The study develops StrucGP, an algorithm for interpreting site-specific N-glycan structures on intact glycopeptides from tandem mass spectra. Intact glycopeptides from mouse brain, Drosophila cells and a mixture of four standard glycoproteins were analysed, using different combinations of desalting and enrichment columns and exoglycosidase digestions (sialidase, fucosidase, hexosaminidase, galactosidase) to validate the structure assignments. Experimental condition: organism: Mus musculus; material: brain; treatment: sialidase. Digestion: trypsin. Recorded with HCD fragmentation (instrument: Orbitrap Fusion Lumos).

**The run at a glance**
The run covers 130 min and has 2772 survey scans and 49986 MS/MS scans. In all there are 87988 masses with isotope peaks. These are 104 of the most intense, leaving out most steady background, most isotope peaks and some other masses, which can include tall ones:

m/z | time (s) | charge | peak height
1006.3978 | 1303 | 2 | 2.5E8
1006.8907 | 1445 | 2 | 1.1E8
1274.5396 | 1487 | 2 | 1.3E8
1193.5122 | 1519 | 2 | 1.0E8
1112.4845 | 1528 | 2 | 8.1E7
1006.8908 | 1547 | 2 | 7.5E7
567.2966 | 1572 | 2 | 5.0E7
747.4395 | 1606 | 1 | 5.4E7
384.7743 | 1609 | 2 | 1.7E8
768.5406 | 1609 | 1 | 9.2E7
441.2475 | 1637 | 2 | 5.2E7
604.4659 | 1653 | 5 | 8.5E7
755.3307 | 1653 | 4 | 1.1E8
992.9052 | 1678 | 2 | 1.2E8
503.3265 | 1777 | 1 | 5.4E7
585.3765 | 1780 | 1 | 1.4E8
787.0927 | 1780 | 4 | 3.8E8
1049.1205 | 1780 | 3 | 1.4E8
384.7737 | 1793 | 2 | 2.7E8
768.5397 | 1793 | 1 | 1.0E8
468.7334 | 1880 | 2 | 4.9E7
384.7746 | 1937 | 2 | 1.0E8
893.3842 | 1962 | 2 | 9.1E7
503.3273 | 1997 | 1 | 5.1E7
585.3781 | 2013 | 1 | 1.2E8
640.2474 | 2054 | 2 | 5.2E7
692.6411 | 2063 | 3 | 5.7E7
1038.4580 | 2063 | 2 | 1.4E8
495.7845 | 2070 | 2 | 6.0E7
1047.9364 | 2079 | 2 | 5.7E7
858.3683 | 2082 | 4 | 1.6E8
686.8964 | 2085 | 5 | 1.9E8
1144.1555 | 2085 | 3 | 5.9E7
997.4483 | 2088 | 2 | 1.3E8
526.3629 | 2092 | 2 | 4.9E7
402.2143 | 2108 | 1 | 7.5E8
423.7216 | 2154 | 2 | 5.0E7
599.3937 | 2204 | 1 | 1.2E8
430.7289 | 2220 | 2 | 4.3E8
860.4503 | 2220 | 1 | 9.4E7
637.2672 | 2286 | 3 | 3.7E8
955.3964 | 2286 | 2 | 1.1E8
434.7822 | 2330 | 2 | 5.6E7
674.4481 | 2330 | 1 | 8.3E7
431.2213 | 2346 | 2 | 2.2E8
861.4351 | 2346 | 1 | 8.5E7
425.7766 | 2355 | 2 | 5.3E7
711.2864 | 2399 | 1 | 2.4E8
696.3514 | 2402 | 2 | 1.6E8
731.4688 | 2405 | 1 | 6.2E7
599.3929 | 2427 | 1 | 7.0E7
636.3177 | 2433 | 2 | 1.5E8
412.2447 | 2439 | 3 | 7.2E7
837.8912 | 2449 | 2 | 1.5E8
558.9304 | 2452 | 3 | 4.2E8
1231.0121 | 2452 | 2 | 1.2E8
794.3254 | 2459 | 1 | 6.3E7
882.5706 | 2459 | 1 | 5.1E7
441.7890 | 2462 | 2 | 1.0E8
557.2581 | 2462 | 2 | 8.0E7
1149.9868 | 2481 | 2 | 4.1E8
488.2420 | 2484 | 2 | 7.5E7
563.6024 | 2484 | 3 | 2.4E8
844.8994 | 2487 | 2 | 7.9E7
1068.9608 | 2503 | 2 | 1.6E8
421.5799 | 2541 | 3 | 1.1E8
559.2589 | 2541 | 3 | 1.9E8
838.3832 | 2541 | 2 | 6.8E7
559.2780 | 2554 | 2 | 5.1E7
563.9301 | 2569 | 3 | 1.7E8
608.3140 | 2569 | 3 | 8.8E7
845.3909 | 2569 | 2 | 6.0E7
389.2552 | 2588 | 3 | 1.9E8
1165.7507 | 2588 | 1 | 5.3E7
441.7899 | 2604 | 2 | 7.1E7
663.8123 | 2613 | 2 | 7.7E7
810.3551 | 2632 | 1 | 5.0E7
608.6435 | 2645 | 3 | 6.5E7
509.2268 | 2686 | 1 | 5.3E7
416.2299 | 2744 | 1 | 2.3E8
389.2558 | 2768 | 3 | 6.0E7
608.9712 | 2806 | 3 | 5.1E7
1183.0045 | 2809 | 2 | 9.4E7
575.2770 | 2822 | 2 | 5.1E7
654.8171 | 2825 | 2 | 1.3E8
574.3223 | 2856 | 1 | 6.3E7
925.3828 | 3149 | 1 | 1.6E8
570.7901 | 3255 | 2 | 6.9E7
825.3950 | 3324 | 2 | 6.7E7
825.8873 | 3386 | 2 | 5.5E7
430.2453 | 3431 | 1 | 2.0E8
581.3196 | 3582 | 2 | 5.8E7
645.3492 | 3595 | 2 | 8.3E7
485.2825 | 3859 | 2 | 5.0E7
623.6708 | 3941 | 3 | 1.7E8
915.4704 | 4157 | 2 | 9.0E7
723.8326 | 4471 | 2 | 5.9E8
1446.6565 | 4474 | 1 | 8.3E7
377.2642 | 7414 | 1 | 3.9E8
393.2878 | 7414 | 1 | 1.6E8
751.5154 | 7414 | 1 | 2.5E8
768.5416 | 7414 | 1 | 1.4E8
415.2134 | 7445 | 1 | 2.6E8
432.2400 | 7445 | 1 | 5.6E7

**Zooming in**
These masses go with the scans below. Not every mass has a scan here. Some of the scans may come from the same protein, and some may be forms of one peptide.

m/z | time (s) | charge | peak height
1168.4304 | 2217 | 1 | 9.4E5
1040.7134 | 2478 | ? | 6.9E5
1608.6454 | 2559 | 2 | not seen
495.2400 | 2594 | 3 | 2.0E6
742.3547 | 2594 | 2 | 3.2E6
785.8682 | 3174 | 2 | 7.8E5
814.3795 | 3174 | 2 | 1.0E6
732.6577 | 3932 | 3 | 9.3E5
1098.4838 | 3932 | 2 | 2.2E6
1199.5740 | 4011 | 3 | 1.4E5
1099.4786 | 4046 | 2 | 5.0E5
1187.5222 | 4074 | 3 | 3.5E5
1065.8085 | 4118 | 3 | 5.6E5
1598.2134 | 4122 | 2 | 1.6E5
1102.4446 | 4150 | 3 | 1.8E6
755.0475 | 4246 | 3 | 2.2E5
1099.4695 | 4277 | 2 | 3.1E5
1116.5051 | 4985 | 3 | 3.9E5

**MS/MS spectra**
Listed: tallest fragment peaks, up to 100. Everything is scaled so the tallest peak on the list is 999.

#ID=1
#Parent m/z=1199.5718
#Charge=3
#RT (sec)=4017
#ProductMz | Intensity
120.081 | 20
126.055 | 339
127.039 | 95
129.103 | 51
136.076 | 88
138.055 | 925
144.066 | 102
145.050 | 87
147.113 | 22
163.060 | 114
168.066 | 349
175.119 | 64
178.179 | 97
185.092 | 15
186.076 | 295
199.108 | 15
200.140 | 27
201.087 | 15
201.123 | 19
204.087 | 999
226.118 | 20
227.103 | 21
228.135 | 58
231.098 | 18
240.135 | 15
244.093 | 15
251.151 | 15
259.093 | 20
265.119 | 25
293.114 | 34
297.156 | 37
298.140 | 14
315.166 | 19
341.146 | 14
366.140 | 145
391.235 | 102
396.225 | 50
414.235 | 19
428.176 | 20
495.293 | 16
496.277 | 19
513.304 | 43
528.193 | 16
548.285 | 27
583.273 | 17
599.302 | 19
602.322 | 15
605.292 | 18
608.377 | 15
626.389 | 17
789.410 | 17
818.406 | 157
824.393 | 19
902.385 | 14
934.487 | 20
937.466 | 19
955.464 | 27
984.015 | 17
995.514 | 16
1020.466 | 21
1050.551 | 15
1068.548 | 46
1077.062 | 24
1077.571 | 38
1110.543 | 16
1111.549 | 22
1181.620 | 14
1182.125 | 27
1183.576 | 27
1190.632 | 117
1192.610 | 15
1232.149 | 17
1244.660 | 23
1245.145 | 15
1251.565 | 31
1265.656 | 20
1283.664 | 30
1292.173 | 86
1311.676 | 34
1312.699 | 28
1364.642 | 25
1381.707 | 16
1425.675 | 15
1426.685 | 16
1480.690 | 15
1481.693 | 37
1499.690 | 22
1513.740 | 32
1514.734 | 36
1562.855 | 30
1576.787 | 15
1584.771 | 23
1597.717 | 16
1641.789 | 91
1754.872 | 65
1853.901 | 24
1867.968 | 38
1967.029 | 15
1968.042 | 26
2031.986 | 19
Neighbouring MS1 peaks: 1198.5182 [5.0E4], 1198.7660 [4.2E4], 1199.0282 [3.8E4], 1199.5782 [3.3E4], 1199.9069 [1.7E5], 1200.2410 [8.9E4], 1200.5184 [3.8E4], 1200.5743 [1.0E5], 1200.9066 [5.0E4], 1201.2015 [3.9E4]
Peptide matches:
- NLSVVILGASDKDLHPNTDPFK plus an N-glycan near 1216 Da; its composition is open (0.90)
Source protein: Cadherin-13 (Cdh13, Q9WTR5)
Ions assigned:
- 147.113: y1
- 391.235: y3
- 818.406: y7
- 955.464: y8
- 1068.548: y9
- 1183.576: y10
- 1311.676: y11
- 1426.685: y12
- 1513.740: y13
- 1584.771: y14
- 1641.789: y15
- 1754.872: y16
- 1867.968: y17
- 934.487: y17++
- 1967.029: y18
- 984.015: y18++
- 1077.062: y20++
- 228.135: b2
- 315.166: b3
- 414.235: b4
- 513.304: b5
- 626.389: b6
- 1562.855: b15
- 995.514: b19++
- 129.103: y1-H2O
- 297.156: b3-H2O
- 298.140: b3-NH3
- 396.225: b4-H2O
- 495.293: b5-H2O
- 496.277: b5-NH3
- 608.377: b6-H2O
- 200.140: a2
- 138.055: HexNAc fragment
- 144.066: HexNAc fragment
- 168.066: HexNAc-2H2O
- 186.076: HexNAc-H2O
- 204.087: HexNAc
- 366.140: HexHexNAc
- 528.193: Hex2HexNAc
- 1190.632: Y0++
- 1292.173: Y1++
- 201.123: internal-LS
- 251.151: internal-LH
- 428.176: internal-PNTD
- 120.081: immonium F
- 1077.571: y20++ M+1
- 1514.734: y13 M+1
- 1968.042: y18 M+1

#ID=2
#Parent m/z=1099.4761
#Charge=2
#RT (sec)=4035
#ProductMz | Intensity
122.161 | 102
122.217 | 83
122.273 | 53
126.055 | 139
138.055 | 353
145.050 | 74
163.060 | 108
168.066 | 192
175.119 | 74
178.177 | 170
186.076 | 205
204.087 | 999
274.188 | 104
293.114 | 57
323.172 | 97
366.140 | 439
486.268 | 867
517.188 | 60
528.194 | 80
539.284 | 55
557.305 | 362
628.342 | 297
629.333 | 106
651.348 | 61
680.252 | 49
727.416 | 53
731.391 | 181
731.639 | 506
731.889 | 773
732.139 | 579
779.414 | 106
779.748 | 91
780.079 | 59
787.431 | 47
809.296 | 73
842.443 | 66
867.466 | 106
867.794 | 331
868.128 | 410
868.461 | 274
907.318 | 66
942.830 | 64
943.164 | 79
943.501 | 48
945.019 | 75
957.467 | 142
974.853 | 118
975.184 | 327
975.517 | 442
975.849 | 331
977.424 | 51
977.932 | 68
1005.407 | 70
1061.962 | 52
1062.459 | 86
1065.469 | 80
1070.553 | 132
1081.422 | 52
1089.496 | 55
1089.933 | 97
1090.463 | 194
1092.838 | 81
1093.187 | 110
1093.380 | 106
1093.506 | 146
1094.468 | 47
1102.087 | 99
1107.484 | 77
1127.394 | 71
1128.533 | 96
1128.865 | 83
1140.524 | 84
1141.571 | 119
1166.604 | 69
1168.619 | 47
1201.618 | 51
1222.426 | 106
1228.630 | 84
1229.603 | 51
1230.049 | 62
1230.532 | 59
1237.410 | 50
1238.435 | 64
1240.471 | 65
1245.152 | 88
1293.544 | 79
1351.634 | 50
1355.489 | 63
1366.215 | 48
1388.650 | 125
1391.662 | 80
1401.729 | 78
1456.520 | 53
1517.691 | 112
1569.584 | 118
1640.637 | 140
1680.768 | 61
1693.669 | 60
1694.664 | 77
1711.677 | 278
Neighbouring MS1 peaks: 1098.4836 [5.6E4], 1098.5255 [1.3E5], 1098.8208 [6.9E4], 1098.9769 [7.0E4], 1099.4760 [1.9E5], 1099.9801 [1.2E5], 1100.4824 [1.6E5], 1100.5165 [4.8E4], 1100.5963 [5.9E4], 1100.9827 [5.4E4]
Peptide matches:
- DQSGEYEC[Carbamidomethyl]SALN[Deamidated]DVAAPDVR with an M+1 precursor (0.90)
Source protein: Opioid-binding protein/cell adhesion molecule (OPCML, P11834, Bos taurus)
Ions assigned:
- 175.119: y1
- 274.188: y2
- 486.268: y4
- 557.305: y5
- 628.342: y6
- 727.416: y7
- 842.443: y8
- 957.467: y9
- 1070.553: y10
- 1141.571: y11
- 1228.630: y12
- 1388.650: y13
- 1517.691: y14
- 1680.768: y15
- 977.424: y18++
- 517.188: b5
- 680.252: b6
- 809.296: b7
- 1127.394: b10
- 1240.471: b11
- 1355.489: b12
- 1569.584: b14
- 1640.637: b15
- 1711.677: b16
- 1693.669: b16-H2O
- 1694.664: b16-NH3
- 1090.463: parent-NH3++
- 977.932: y18++ M+1

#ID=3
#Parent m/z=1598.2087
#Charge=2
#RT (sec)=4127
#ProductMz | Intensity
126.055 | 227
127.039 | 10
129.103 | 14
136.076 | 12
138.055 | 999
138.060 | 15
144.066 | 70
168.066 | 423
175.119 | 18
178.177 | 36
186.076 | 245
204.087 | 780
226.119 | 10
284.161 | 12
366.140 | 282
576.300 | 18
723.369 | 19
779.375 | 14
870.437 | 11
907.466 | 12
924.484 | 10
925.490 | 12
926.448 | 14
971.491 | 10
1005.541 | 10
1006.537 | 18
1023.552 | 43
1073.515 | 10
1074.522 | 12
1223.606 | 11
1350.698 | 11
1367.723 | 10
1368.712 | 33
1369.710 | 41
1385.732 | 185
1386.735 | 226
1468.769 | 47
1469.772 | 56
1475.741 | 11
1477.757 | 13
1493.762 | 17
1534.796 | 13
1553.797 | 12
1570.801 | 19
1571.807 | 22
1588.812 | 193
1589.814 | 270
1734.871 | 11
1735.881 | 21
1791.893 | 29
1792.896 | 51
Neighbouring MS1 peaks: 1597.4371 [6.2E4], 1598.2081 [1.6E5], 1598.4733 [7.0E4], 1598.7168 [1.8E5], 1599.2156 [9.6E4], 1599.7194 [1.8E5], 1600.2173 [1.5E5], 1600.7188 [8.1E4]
Peptide matches:
- LSTLTFFN[Glycan:HexNAc5Hex4Fuc1]VSEK (0.90)
Source protein: Opioid-binding protein/cell adhesion molecule (OPCML, P11834, Bos taurus)
Ions assigned:
- 576.300: y5
- 723.369: y6
- 870.437: y7
- 971.491: y8
- 924.484: b8
- 1023.552: b9
- 129.103: y1-H2O
- 284.161: b3-H2O
- 907.466: b8-NH3
- 1005.541: b9-H2O
- 138.055: HexNAc fragment
- 144.066: HexNAc fragment
- 168.066: HexNAc-2H2O
- 186.076: HexNAc-H2O
- 204.087: HexNAc
- 366.140: HexHexNAc
- 1385.732: Y0
- 1588.812: Y1
- 1734.871: Y1+Fuc
- 1791.893: Y2
- 925.490: b8 M+1
- 1386.735: Y0 M+1
- 1589.814: Y1 M+1
- 1735.881: Y1+Fuc M+1
- 1792.896: Y2 M+1

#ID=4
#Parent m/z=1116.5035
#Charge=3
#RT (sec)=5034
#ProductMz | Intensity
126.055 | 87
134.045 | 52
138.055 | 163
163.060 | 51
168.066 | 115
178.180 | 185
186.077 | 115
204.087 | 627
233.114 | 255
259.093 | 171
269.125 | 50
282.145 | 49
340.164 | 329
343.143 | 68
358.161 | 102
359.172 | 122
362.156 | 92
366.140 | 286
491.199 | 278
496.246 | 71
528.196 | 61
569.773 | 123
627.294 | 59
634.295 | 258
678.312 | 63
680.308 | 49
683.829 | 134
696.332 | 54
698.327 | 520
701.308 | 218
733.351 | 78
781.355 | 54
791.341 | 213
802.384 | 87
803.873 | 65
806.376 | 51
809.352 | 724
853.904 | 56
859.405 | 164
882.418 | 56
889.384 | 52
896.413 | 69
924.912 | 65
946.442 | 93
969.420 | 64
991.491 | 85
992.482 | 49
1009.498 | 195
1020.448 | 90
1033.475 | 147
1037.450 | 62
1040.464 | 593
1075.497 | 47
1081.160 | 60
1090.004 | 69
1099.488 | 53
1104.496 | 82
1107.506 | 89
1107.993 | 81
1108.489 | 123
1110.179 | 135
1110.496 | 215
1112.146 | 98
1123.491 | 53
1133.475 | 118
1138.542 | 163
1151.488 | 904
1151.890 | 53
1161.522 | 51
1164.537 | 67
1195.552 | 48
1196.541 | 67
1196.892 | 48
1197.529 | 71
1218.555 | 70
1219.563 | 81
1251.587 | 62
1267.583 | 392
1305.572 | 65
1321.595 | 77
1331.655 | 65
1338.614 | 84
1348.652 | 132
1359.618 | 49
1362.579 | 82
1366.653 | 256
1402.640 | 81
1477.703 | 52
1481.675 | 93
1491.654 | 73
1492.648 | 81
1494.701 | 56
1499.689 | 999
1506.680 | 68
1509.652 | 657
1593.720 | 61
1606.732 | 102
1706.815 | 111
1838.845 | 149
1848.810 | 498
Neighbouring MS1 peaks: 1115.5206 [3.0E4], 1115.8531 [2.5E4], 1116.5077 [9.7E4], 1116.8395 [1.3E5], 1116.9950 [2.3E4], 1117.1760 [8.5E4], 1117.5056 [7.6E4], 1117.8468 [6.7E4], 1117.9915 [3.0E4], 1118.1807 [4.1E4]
Peptide matches:
- LYQ[Deamidated]SAGGMPGGMPGGFPGGGAPPSGGASSGPTIEEVD (0.90)
Source protein: Heat shock cognate 71 kDa protein (Hspa8, P63017)
Ions assigned:
- 134.045: y1
- 233.114: y2
- 362.156: y3
- 491.199: y4
- 802.384: y7
- 859.405: y8
- 946.442: y9
- 1033.475: y10
- 1161.522: y12
- 1218.555: y13
- 1402.640: y15
- 1499.689: y16
- 1838.845: y21
- 678.312: b7
- 809.352: b8
- 1020.448: b11
- 1151.488: b12
- 1305.572: b14
- 1362.579: b15
- 1509.652: b16
- 1848.810: b21
- 1481.675: y16-H2O
- 791.341: b8-H2O
- 889.384: b9-NH3
- 1133.475: b12-H2O
- 1491.654: b16-H2O
- 781.355: a8
- 1123.491: a12
- 1110.496: parent-H2O+++
- 259.093: internal-EE
- 269.125: internal-PGGG
- 282.145: internal-PPS
- 340.164: internal-PGGGA
- 343.143: internal-GGMP
- 358.161: internal-EEV
- 359.172: internal-PGGF
- 1219.563: y13 M+1
- 1492.648: b16-H2O M+1

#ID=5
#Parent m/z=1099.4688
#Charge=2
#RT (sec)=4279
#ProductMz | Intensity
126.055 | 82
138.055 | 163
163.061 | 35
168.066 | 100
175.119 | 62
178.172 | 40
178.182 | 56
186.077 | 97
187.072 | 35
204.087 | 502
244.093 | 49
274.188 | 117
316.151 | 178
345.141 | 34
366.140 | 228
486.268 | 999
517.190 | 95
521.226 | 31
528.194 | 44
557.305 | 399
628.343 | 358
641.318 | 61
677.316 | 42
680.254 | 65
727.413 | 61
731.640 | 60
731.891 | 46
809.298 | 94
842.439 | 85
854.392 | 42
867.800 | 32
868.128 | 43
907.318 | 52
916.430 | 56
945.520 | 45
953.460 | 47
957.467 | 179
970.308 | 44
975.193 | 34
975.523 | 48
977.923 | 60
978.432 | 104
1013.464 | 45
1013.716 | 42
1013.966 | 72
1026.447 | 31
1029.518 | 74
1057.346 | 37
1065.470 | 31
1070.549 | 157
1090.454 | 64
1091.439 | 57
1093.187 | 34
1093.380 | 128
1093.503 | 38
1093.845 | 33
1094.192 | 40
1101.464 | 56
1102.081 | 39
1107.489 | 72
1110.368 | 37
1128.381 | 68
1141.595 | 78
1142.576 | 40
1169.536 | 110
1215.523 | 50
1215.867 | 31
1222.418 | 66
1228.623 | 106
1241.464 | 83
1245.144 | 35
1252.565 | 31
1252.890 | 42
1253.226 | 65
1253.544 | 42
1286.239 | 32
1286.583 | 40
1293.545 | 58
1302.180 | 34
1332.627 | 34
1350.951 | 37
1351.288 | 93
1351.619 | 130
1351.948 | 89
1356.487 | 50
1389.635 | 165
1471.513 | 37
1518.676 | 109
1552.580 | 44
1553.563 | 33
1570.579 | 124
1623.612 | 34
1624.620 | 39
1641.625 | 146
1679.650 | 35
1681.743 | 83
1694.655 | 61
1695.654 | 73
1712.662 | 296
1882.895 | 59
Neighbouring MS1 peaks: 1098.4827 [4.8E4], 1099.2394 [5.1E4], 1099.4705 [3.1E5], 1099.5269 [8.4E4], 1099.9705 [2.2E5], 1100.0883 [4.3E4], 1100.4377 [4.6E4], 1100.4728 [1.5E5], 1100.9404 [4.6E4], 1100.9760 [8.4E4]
Peptide matches: unassigned

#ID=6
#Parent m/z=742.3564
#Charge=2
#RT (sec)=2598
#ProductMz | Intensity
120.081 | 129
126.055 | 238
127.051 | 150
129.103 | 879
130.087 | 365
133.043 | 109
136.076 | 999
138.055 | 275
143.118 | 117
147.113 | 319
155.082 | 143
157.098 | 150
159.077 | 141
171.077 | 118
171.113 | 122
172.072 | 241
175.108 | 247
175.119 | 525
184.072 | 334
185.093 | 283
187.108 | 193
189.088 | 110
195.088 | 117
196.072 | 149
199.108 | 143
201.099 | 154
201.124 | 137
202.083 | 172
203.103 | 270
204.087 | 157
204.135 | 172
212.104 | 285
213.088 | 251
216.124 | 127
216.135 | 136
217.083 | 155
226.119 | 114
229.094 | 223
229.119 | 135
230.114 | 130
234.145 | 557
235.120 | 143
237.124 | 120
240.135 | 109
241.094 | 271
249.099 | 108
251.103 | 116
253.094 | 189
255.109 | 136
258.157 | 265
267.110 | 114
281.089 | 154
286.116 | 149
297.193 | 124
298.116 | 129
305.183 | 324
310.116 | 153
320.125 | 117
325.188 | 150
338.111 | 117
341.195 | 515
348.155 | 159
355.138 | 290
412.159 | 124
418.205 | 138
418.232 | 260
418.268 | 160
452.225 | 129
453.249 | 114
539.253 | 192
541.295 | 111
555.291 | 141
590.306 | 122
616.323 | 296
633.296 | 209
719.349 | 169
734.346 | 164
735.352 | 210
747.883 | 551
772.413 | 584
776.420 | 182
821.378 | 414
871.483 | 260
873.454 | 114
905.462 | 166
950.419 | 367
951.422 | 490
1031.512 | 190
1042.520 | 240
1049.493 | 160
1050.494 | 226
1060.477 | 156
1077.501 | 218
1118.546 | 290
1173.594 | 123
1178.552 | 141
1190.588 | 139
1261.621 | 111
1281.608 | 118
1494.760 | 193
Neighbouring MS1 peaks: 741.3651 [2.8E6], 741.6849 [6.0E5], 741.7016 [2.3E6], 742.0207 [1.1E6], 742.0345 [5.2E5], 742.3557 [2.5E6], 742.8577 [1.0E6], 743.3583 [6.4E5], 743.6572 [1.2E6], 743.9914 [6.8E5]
Peptide matches:
- TTYSC[Carbamidomethyl]VGVFQHGK (0.99)
Source protein: Heat shock cognate 71 kDa protein (Hspa8, P63017) (or a close relative)
Ions assigned:
- 147.113: y1
- 204.135: y2
- 341.195: y3
- 616.323: y5
- 772.413: y7
- 871.483: y8
- 1031.512: y9
- 1118.546: y10
- 1281.608: y11
- 203.103: b2
- 129.103: y1-H2O
- 130.087: y1-NH3
- 187.108: y2-NH3
- 452.225: y4-NH3
- 185.093: b2-H2O
- 348.155: b3-H2O
- 175.108: a2
- 120.081: immonium F
- 133.043: immonium C(cam)
- 136.076: immonium Y

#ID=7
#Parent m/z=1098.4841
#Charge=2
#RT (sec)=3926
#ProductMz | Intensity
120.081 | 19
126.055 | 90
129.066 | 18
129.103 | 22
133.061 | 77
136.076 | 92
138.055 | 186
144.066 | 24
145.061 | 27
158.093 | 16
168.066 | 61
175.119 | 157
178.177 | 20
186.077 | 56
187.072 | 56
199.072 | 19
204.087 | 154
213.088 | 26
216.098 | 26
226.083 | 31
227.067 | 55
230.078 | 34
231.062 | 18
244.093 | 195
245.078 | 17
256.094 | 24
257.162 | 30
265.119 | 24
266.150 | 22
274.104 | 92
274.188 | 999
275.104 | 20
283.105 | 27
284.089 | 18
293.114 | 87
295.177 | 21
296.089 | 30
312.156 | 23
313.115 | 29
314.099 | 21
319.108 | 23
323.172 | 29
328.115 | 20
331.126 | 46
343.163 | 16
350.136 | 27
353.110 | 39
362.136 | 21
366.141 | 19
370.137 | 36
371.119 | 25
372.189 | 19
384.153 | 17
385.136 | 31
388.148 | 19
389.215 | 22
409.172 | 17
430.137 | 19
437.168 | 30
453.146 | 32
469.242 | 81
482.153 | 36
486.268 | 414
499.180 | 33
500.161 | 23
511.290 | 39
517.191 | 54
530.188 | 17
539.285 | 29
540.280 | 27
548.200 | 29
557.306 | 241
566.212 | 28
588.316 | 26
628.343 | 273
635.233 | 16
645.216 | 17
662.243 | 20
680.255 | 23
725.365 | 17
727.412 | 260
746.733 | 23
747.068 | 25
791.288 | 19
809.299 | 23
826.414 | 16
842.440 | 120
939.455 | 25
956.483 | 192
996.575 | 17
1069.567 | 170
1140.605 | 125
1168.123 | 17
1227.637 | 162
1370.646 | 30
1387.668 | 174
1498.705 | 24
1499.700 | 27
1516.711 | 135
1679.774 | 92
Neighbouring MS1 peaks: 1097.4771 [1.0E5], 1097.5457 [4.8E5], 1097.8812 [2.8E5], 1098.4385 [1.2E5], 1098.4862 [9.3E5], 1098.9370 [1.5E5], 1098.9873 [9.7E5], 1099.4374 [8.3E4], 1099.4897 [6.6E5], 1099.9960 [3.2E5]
Peptide matches:
- DQSGEYEC[Carbamidomethyl]SALNDVAAPDVR (0.99)
Source protein: Opioid-binding protein/cell adhesion molecule (OPCML, P11834, Bos taurus)
Ions assigned:
- 175.119: y1
- 274.188: y2
- 389.215: y3
- 486.268: y4
- 557.306: y5
- 628.343: y6
- 727.412: y7
- 842.440: y8
- 956.483: y9
- 1069.567: y10
- 1140.605: y11
- 1227.637: y12
- 1387.668: y13
- 1516.711: y14
- 1679.774: y15
- 244.093: b2
- 331.126: b3
- 388.148: b4
- 517.191: b5
- 680.255: b6
- 809.299: b7
- 158.093: y1-NH3
- 257.162: y2-NH3
- 372.189: y3-NH3
- 469.242: y4-NH3
- 540.280: y5-NH3
- 939.455: y9-NH3
- 1370.646: y13-NH3
- 1498.705: y14-H2O
- 226.083: b2-H2O
- 227.067: b2-NH3
- 313.115: b3-H2O
- 314.099: b3-NH3
- 370.137: b4-H2O
- 371.119: b4-NH3
- 499.180: b5-H2O
- 500.161: b5-NH3
- 662.243: b6-H2O
- 791.288: b7-H2O
- 216.098: a2
- 145.061: internal-SG
- 187.072: internal-GE
- 213.088: internal-PD
- 230.078: internal-ND
- 256.094: internal-SGE-H2O
- 265.119: internal-EY-CO
- 274.104: internal-SGE
- 275.104: internal-EY-H2O
- 293.114: internal-EY
- 312.156: internal-PDV
- 319.108: internal-C[Carbamidomethyl]SA
- 343.163: internal-LND
- 350.136: internal-GEY
- 437.168: internal-SGEY
- 453.146: internal-YEC[Carbamidomethyl]
- 136.076: immonium Y
- 1499.700: y14-H2O M+1

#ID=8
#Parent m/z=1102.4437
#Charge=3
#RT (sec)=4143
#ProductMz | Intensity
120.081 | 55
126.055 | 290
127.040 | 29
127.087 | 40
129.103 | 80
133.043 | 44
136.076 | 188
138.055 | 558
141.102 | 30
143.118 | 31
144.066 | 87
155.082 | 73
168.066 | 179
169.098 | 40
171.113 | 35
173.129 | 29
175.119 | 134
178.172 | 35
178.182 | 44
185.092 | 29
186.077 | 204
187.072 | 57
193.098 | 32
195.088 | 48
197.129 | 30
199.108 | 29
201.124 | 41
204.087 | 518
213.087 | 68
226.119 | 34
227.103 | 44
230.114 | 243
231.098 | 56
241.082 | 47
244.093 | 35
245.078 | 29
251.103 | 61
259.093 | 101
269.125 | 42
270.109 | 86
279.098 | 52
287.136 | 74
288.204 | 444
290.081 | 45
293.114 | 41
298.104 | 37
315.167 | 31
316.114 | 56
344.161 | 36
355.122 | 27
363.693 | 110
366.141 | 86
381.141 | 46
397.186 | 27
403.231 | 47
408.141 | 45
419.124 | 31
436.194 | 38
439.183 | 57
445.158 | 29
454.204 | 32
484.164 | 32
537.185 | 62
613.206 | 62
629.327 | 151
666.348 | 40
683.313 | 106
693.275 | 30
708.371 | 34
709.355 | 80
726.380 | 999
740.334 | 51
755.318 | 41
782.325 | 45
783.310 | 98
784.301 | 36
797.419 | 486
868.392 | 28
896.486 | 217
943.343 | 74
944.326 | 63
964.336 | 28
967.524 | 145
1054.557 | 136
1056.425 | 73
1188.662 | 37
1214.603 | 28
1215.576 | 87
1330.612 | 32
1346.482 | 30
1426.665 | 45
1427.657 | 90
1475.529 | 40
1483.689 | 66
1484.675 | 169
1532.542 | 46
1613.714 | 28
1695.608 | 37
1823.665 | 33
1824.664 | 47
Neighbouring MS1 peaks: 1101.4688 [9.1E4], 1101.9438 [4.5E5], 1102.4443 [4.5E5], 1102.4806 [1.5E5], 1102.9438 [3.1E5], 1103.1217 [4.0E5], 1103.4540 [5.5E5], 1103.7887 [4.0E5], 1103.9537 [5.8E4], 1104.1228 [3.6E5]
Peptide matches:
- QC[Carbamidomethyl]EEGLC[Carbamidomethyl]VC[Carbamidomethyl]EEGY[Phospho]QGPDC[Carbamidomethyl]SAVAPPEDLR (0.90)
Source protein: Tenascin-R (TNR, Q92752, Homo sapiens)
Ions assigned:
- 175.119: y1
- 288.204: y2
- 403.231: y3
- 629.327: y5
- 315.167: y5++
- 726.380: y6
- 363.693: y6++
- 797.419: y7
- 896.486: y8
- 967.524: y9
- 1054.557: y10
- 1426.665: y13
- 1483.689: y14
- 708.371: y6-H2O
- 709.355: y6-NH3
- 270.109: internal-GPD
- 298.104: internal-EEG-H2O
- 316.114: internal-EEG
- 419.124: internal-C[Carbamidomethyl]EE
- 439.183: internal-PPED
- 133.043: immonium C(cam)
- 136.076: immonium Y

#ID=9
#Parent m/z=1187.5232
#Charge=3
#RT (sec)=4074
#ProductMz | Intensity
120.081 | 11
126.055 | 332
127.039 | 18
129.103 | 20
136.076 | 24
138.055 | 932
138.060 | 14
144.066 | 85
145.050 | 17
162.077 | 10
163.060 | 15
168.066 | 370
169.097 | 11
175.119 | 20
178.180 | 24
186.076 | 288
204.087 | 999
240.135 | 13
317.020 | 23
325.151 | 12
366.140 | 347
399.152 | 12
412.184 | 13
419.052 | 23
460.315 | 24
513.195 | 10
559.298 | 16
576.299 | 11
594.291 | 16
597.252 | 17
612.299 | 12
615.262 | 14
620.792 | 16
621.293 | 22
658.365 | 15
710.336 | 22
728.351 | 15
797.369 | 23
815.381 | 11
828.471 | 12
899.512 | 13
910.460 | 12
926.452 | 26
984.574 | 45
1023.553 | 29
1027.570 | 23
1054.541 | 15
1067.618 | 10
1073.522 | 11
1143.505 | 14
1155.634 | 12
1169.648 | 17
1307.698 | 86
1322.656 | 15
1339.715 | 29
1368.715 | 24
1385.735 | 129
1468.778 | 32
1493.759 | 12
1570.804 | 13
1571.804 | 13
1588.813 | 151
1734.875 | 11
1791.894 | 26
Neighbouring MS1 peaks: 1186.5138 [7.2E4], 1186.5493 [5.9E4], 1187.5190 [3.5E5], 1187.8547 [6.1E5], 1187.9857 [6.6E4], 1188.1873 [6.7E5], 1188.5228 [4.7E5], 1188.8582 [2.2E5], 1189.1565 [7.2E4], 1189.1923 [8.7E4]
Peptide matches: no peptide assigned

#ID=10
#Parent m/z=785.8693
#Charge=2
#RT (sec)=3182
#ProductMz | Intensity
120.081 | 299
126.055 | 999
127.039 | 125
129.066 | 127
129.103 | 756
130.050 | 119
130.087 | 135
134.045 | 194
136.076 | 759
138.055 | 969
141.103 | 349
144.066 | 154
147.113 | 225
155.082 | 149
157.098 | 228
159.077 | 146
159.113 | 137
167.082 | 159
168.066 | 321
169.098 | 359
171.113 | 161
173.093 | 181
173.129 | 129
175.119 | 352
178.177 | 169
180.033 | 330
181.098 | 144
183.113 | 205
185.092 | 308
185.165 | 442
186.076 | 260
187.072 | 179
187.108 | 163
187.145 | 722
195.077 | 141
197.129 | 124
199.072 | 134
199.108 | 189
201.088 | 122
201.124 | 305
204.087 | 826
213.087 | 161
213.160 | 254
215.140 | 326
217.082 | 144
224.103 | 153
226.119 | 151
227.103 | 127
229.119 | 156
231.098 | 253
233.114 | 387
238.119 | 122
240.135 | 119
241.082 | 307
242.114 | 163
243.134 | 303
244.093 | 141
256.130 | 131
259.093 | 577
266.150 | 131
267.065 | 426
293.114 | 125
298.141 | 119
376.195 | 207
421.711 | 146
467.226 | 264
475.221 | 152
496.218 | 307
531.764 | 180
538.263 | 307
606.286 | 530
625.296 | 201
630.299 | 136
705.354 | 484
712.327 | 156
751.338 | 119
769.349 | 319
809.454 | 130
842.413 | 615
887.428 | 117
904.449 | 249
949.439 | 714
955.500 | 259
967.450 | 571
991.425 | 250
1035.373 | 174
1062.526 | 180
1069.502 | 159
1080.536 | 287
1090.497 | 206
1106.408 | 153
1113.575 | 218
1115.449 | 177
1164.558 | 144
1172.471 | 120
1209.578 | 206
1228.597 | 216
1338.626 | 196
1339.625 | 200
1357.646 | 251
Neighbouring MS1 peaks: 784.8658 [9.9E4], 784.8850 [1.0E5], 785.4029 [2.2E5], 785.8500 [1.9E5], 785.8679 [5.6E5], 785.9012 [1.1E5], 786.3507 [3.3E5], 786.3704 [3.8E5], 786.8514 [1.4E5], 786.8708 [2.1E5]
Peptide matches:
- APPSGGASSGPTIEEVD (0.99)
Source protein: Heat shock cognate 71 kDa protein (Hspa8, P63017)
Ions assigned:
- 134.045: y1
- 233.114: y2
- 169.098: b2
- 266.150: b3
- 467.226: b6
- 538.263: b7
- 625.296: b8
- 712.327: b9
- 769.349: b10
- 967.450: b12
- 1080.536: b13
- 1209.578: b14
- 1338.626: b15
- 751.338: b10-H2O
- 949.439: b12-H2O
- 1062.526: b13-H2O
- 141.103: a2
- 1339.625: b15 M+1

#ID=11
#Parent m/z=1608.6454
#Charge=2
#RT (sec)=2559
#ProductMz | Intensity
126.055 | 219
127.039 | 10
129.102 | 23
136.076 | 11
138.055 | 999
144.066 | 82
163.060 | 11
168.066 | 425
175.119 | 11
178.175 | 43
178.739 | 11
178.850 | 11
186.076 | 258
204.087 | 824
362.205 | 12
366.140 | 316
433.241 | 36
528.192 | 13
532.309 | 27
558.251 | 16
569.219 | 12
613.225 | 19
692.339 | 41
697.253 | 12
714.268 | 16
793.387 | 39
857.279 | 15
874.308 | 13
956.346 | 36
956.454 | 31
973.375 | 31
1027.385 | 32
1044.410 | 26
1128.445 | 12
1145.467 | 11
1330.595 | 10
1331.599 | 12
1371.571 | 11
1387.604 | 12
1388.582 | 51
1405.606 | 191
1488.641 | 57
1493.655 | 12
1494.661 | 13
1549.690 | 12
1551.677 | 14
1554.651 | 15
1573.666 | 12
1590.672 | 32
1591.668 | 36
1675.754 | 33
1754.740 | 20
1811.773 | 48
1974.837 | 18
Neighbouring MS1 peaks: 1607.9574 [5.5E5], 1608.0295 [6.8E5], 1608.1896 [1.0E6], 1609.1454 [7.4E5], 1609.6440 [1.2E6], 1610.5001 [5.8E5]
Peptide matches:
- DYGN[Glycan:HexNAc5Hex4Fuc1]YTC[Carbamidomethyl]VATNK with an M+1 precursor (0.90)
Source protein: Opioid-binding protein/cell adhesion molecule (OPCML, P11834, Bos taurus)
Ions assigned:
- 362.205: y3
- 433.241: y4
- 532.309: y5
- 692.339: y6
- 793.387: y7
- 956.454: y8
- 613.225: b5
- 714.268: b6
- 874.308: b7
- 973.375: b8
- 1044.410: b9
- 1145.467: b10
- 129.102: y1-H2O
- 697.253: b6-NH3
- 857.279: b7-NH3
- 956.346: b8-NH3
- 1027.385: b9-NH3
- 138.055: HexNAc fragment
- 144.066: HexNAc fragment
- 168.066: HexNAc-2H2O
- 186.076: HexNAc-H2O
- 204.087: HexNAc
- 366.140: HexHexNAc
- 528.192: Hex2HexNAc
- 1405.606: Y0
- 1754.740: Y1+Fuc
- 1811.773: Y2
- 136.076: immonium Y

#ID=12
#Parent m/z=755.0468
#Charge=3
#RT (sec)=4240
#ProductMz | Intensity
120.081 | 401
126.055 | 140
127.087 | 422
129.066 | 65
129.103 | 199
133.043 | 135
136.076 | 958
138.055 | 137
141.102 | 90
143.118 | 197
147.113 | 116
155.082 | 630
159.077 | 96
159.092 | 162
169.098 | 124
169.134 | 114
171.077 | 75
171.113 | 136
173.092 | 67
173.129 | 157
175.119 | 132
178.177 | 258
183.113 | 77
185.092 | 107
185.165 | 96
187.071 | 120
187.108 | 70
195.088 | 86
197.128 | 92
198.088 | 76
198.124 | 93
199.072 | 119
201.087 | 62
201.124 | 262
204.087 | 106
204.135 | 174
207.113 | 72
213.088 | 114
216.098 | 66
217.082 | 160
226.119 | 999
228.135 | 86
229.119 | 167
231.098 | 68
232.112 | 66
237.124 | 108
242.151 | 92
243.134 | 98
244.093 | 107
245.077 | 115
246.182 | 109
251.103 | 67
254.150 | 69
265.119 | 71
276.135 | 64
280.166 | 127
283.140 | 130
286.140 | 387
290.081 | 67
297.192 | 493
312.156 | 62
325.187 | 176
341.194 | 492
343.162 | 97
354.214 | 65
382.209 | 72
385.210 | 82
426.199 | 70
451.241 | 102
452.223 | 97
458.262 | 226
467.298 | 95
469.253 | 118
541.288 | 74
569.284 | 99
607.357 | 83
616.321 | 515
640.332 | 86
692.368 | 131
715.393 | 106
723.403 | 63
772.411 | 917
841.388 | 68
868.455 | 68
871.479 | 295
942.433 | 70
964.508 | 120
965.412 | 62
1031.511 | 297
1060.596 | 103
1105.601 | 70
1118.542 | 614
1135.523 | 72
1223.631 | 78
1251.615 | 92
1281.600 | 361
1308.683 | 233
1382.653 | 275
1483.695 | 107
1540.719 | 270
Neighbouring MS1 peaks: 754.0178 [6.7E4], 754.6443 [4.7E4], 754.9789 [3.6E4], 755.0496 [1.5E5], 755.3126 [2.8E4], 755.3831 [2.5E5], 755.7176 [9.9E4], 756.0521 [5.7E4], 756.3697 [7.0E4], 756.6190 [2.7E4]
Against scan 6, this peptide measures about 779.42 Da heavier. Shared peaks include that scan's y2, y3, y5, y7, y8, y9, y10 and y11.
Peptide matches:
- GPAVGIDLGTTYSC[Carbamidomethyl]VGVFQHGK (0.99)
Source protein: Heat shock cognate 71 kDa protein (Hspa8, P63017)
Ions assigned:
- 147.113: y1
- 204.135: y2
- 341.194: y3
- 469.253: y4
- 616.321: y5
- 715.393: y6
- 772.411: y7
- 871.479: y8
- 1031.511: y9
- 1118.542: y10
- 1281.600: y11
- 1382.653: y12
- 1483.695: y13
- 1540.719: y14
- 155.082: b2
- 226.119: b3
- 325.187: b4
- 382.209: b5
- 723.403: b8
- 129.103: y1-H2O
- 187.108: y2-NH3
- 451.241: y4-H2O
- 452.223: y4-NH3
- 964.508: b11-H2O
- 127.087: a2
- 198.124: a3
- 297.192: a4
- 354.214: a5
- 141.102: internal-PA-CO
- 143.118: internal-AV-CO
- 159.077: internal-GT
- 169.098: internal-PA
- 171.113: internal-AV
- 195.088: internal-HG
- 201.124: internal-ID-CO
- 228.135: internal-AVG
- 229.119: internal-ID
- 237.124: internal-TY-CO
- 251.103: internal-YS
- 265.119: internal-TY
- 276.135: internal-FQ
- 286.140: internal-GID
- 385.210: internal-VGID
- 120.081: immonium F
- 133.043: immonium C(cam)
- 136.076: immonium Y

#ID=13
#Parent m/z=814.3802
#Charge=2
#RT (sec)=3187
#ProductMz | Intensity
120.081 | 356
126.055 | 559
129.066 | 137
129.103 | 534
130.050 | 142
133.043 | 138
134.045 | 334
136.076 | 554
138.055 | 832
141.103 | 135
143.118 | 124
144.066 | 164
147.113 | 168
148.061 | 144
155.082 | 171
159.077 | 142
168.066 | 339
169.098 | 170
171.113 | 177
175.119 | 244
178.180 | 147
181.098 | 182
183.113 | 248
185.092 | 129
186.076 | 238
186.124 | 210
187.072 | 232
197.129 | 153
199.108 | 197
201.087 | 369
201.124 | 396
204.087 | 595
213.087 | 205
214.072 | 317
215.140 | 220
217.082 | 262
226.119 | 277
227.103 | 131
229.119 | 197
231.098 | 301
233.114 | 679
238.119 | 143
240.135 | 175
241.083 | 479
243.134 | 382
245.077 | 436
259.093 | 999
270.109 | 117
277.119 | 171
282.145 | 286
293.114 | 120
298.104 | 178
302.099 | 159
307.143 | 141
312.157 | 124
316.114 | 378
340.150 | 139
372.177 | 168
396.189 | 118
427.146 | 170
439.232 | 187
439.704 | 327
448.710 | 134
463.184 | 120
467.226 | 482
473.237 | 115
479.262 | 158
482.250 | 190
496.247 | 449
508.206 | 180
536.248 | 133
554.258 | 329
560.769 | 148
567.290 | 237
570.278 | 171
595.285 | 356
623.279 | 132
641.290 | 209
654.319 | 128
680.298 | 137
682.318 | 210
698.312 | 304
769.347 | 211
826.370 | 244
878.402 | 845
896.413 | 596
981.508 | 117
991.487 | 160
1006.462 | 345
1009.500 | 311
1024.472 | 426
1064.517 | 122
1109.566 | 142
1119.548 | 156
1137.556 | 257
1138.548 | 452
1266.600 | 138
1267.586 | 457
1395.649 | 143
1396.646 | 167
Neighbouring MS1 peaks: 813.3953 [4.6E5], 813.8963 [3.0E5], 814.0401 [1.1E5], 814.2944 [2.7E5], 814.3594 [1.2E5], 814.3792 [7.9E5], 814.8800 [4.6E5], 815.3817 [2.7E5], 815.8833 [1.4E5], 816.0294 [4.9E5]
Against scan 10, the neutral mass is about 57.02 Da heavier. The two peak together, so the shorter may have broken off the longer in the ion source. The peaks in common include scan 10's y1 and y2. Shifted by that mass: that scan's b2 to 226.119 (b3 here), b7 to 595.285 (b8 here), b8 to 682.318 (b9 here), b9 to 769.347 (b10 here), b10 to 826.370 (b11 here).
Peptide matches:
- GAPPSGGASSGPTIEEVD (0.99)
Source protein: Heat shock cognate 71 kDa protein (Hspa8, P63017)
Ions assigned:
- 134.045: y1
- 233.114: y2
- 129.066: b2
- 226.119: b3
- 467.226: b6
- 595.285: b8
- 682.318: b9
- 769.347: b10
- 826.370: b11
- 1024.472: b13
- 1137.556: b14
- 1266.600: b15
- 1395.649: b16
- 1006.462: b13-H2O
- 1119.548: b14-H2O
- 439.232: a6
- 567.290: a8
- 654.319: a9
- 1109.566: a14
- 1396.646: b16 M+1

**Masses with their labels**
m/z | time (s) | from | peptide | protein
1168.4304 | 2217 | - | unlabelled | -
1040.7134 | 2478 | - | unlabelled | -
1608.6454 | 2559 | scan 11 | DYGN[Glycan:HexNAc5Hex4Fuc1]YTC[Carbamidomethyl]VATNK with an M+1 precursor | OPCML
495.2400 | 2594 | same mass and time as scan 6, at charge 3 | TTYSC[Carbamidomethyl]VGVFQHGK | Hspa8 (or a close relative)
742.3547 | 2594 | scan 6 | TTYSC[Carbamidomethyl]VGVFQHGK | Hspa8 (or a close relative)
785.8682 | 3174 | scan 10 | APPSGGASSGPTIEEVD | Hspa8
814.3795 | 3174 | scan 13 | GAPPSGGASSGPTIEEVD | Hspa8
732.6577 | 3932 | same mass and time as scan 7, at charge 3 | DQSGEYEC[Carbamidomethyl]SALNDVAAPDVR | OPCML
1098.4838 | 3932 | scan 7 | DQSGEYEC[Carbamidomethyl]SALNDVAAPDVR | OPCML
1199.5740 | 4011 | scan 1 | NLSVVILGASDKDLHPNTDPFK with an N-glycan of about 1216 Da, composition not settled | Cdh13
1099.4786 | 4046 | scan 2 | DQSGEYEC[Carbamidomethyl]SALN[Deamidated]DVAAPDVR with an M+1 precursor | OPCML
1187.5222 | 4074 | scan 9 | unlabelled | -
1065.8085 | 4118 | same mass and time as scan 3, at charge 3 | LSTLTFFN[Glycan:HexNAc5Hex4Fuc1]VSEK | OPCML
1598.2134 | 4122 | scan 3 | LSTLTFFN[Glycan:HexNAc5Hex4Fuc1]VSEK | OPCML
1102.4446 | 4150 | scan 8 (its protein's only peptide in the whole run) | QC[Carbamidomethyl]EEGLC[Carbamidomethyl]VC[Carbamidomethyl]EEGY[Phospho]QGPDC[Carbamidomethyl]SAVAPPEDLR | TNR (rests on one peptide)
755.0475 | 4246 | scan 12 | GPAVGIDLGTTYSC[Carbamidomethyl]VGVFQHGK | Hspa8
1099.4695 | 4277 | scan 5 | unlabelled | -
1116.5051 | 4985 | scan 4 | LYQ[Deamidated]SAGGMPGGMPGGFPGGGAPPSGGASSGPTIEEVD | Hspa8

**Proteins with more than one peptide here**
- Scans 2, 3, 7 and 11: 3 peptides of Opioid-binding protein/cell adhesion molecule (OPCML, P11834, Bos taurus). These scans cover residues 195-214 and 278-301 of its 345 residues.
- Scans 4, 6, 10, 12 and 13: 5 peptides of Heat shock cognate 71 kDa protein (Hspa8, P63017). These scans cover residues 4-25 and 610-646 of its 646 residues. 1 of the peptides could also come from a close relative.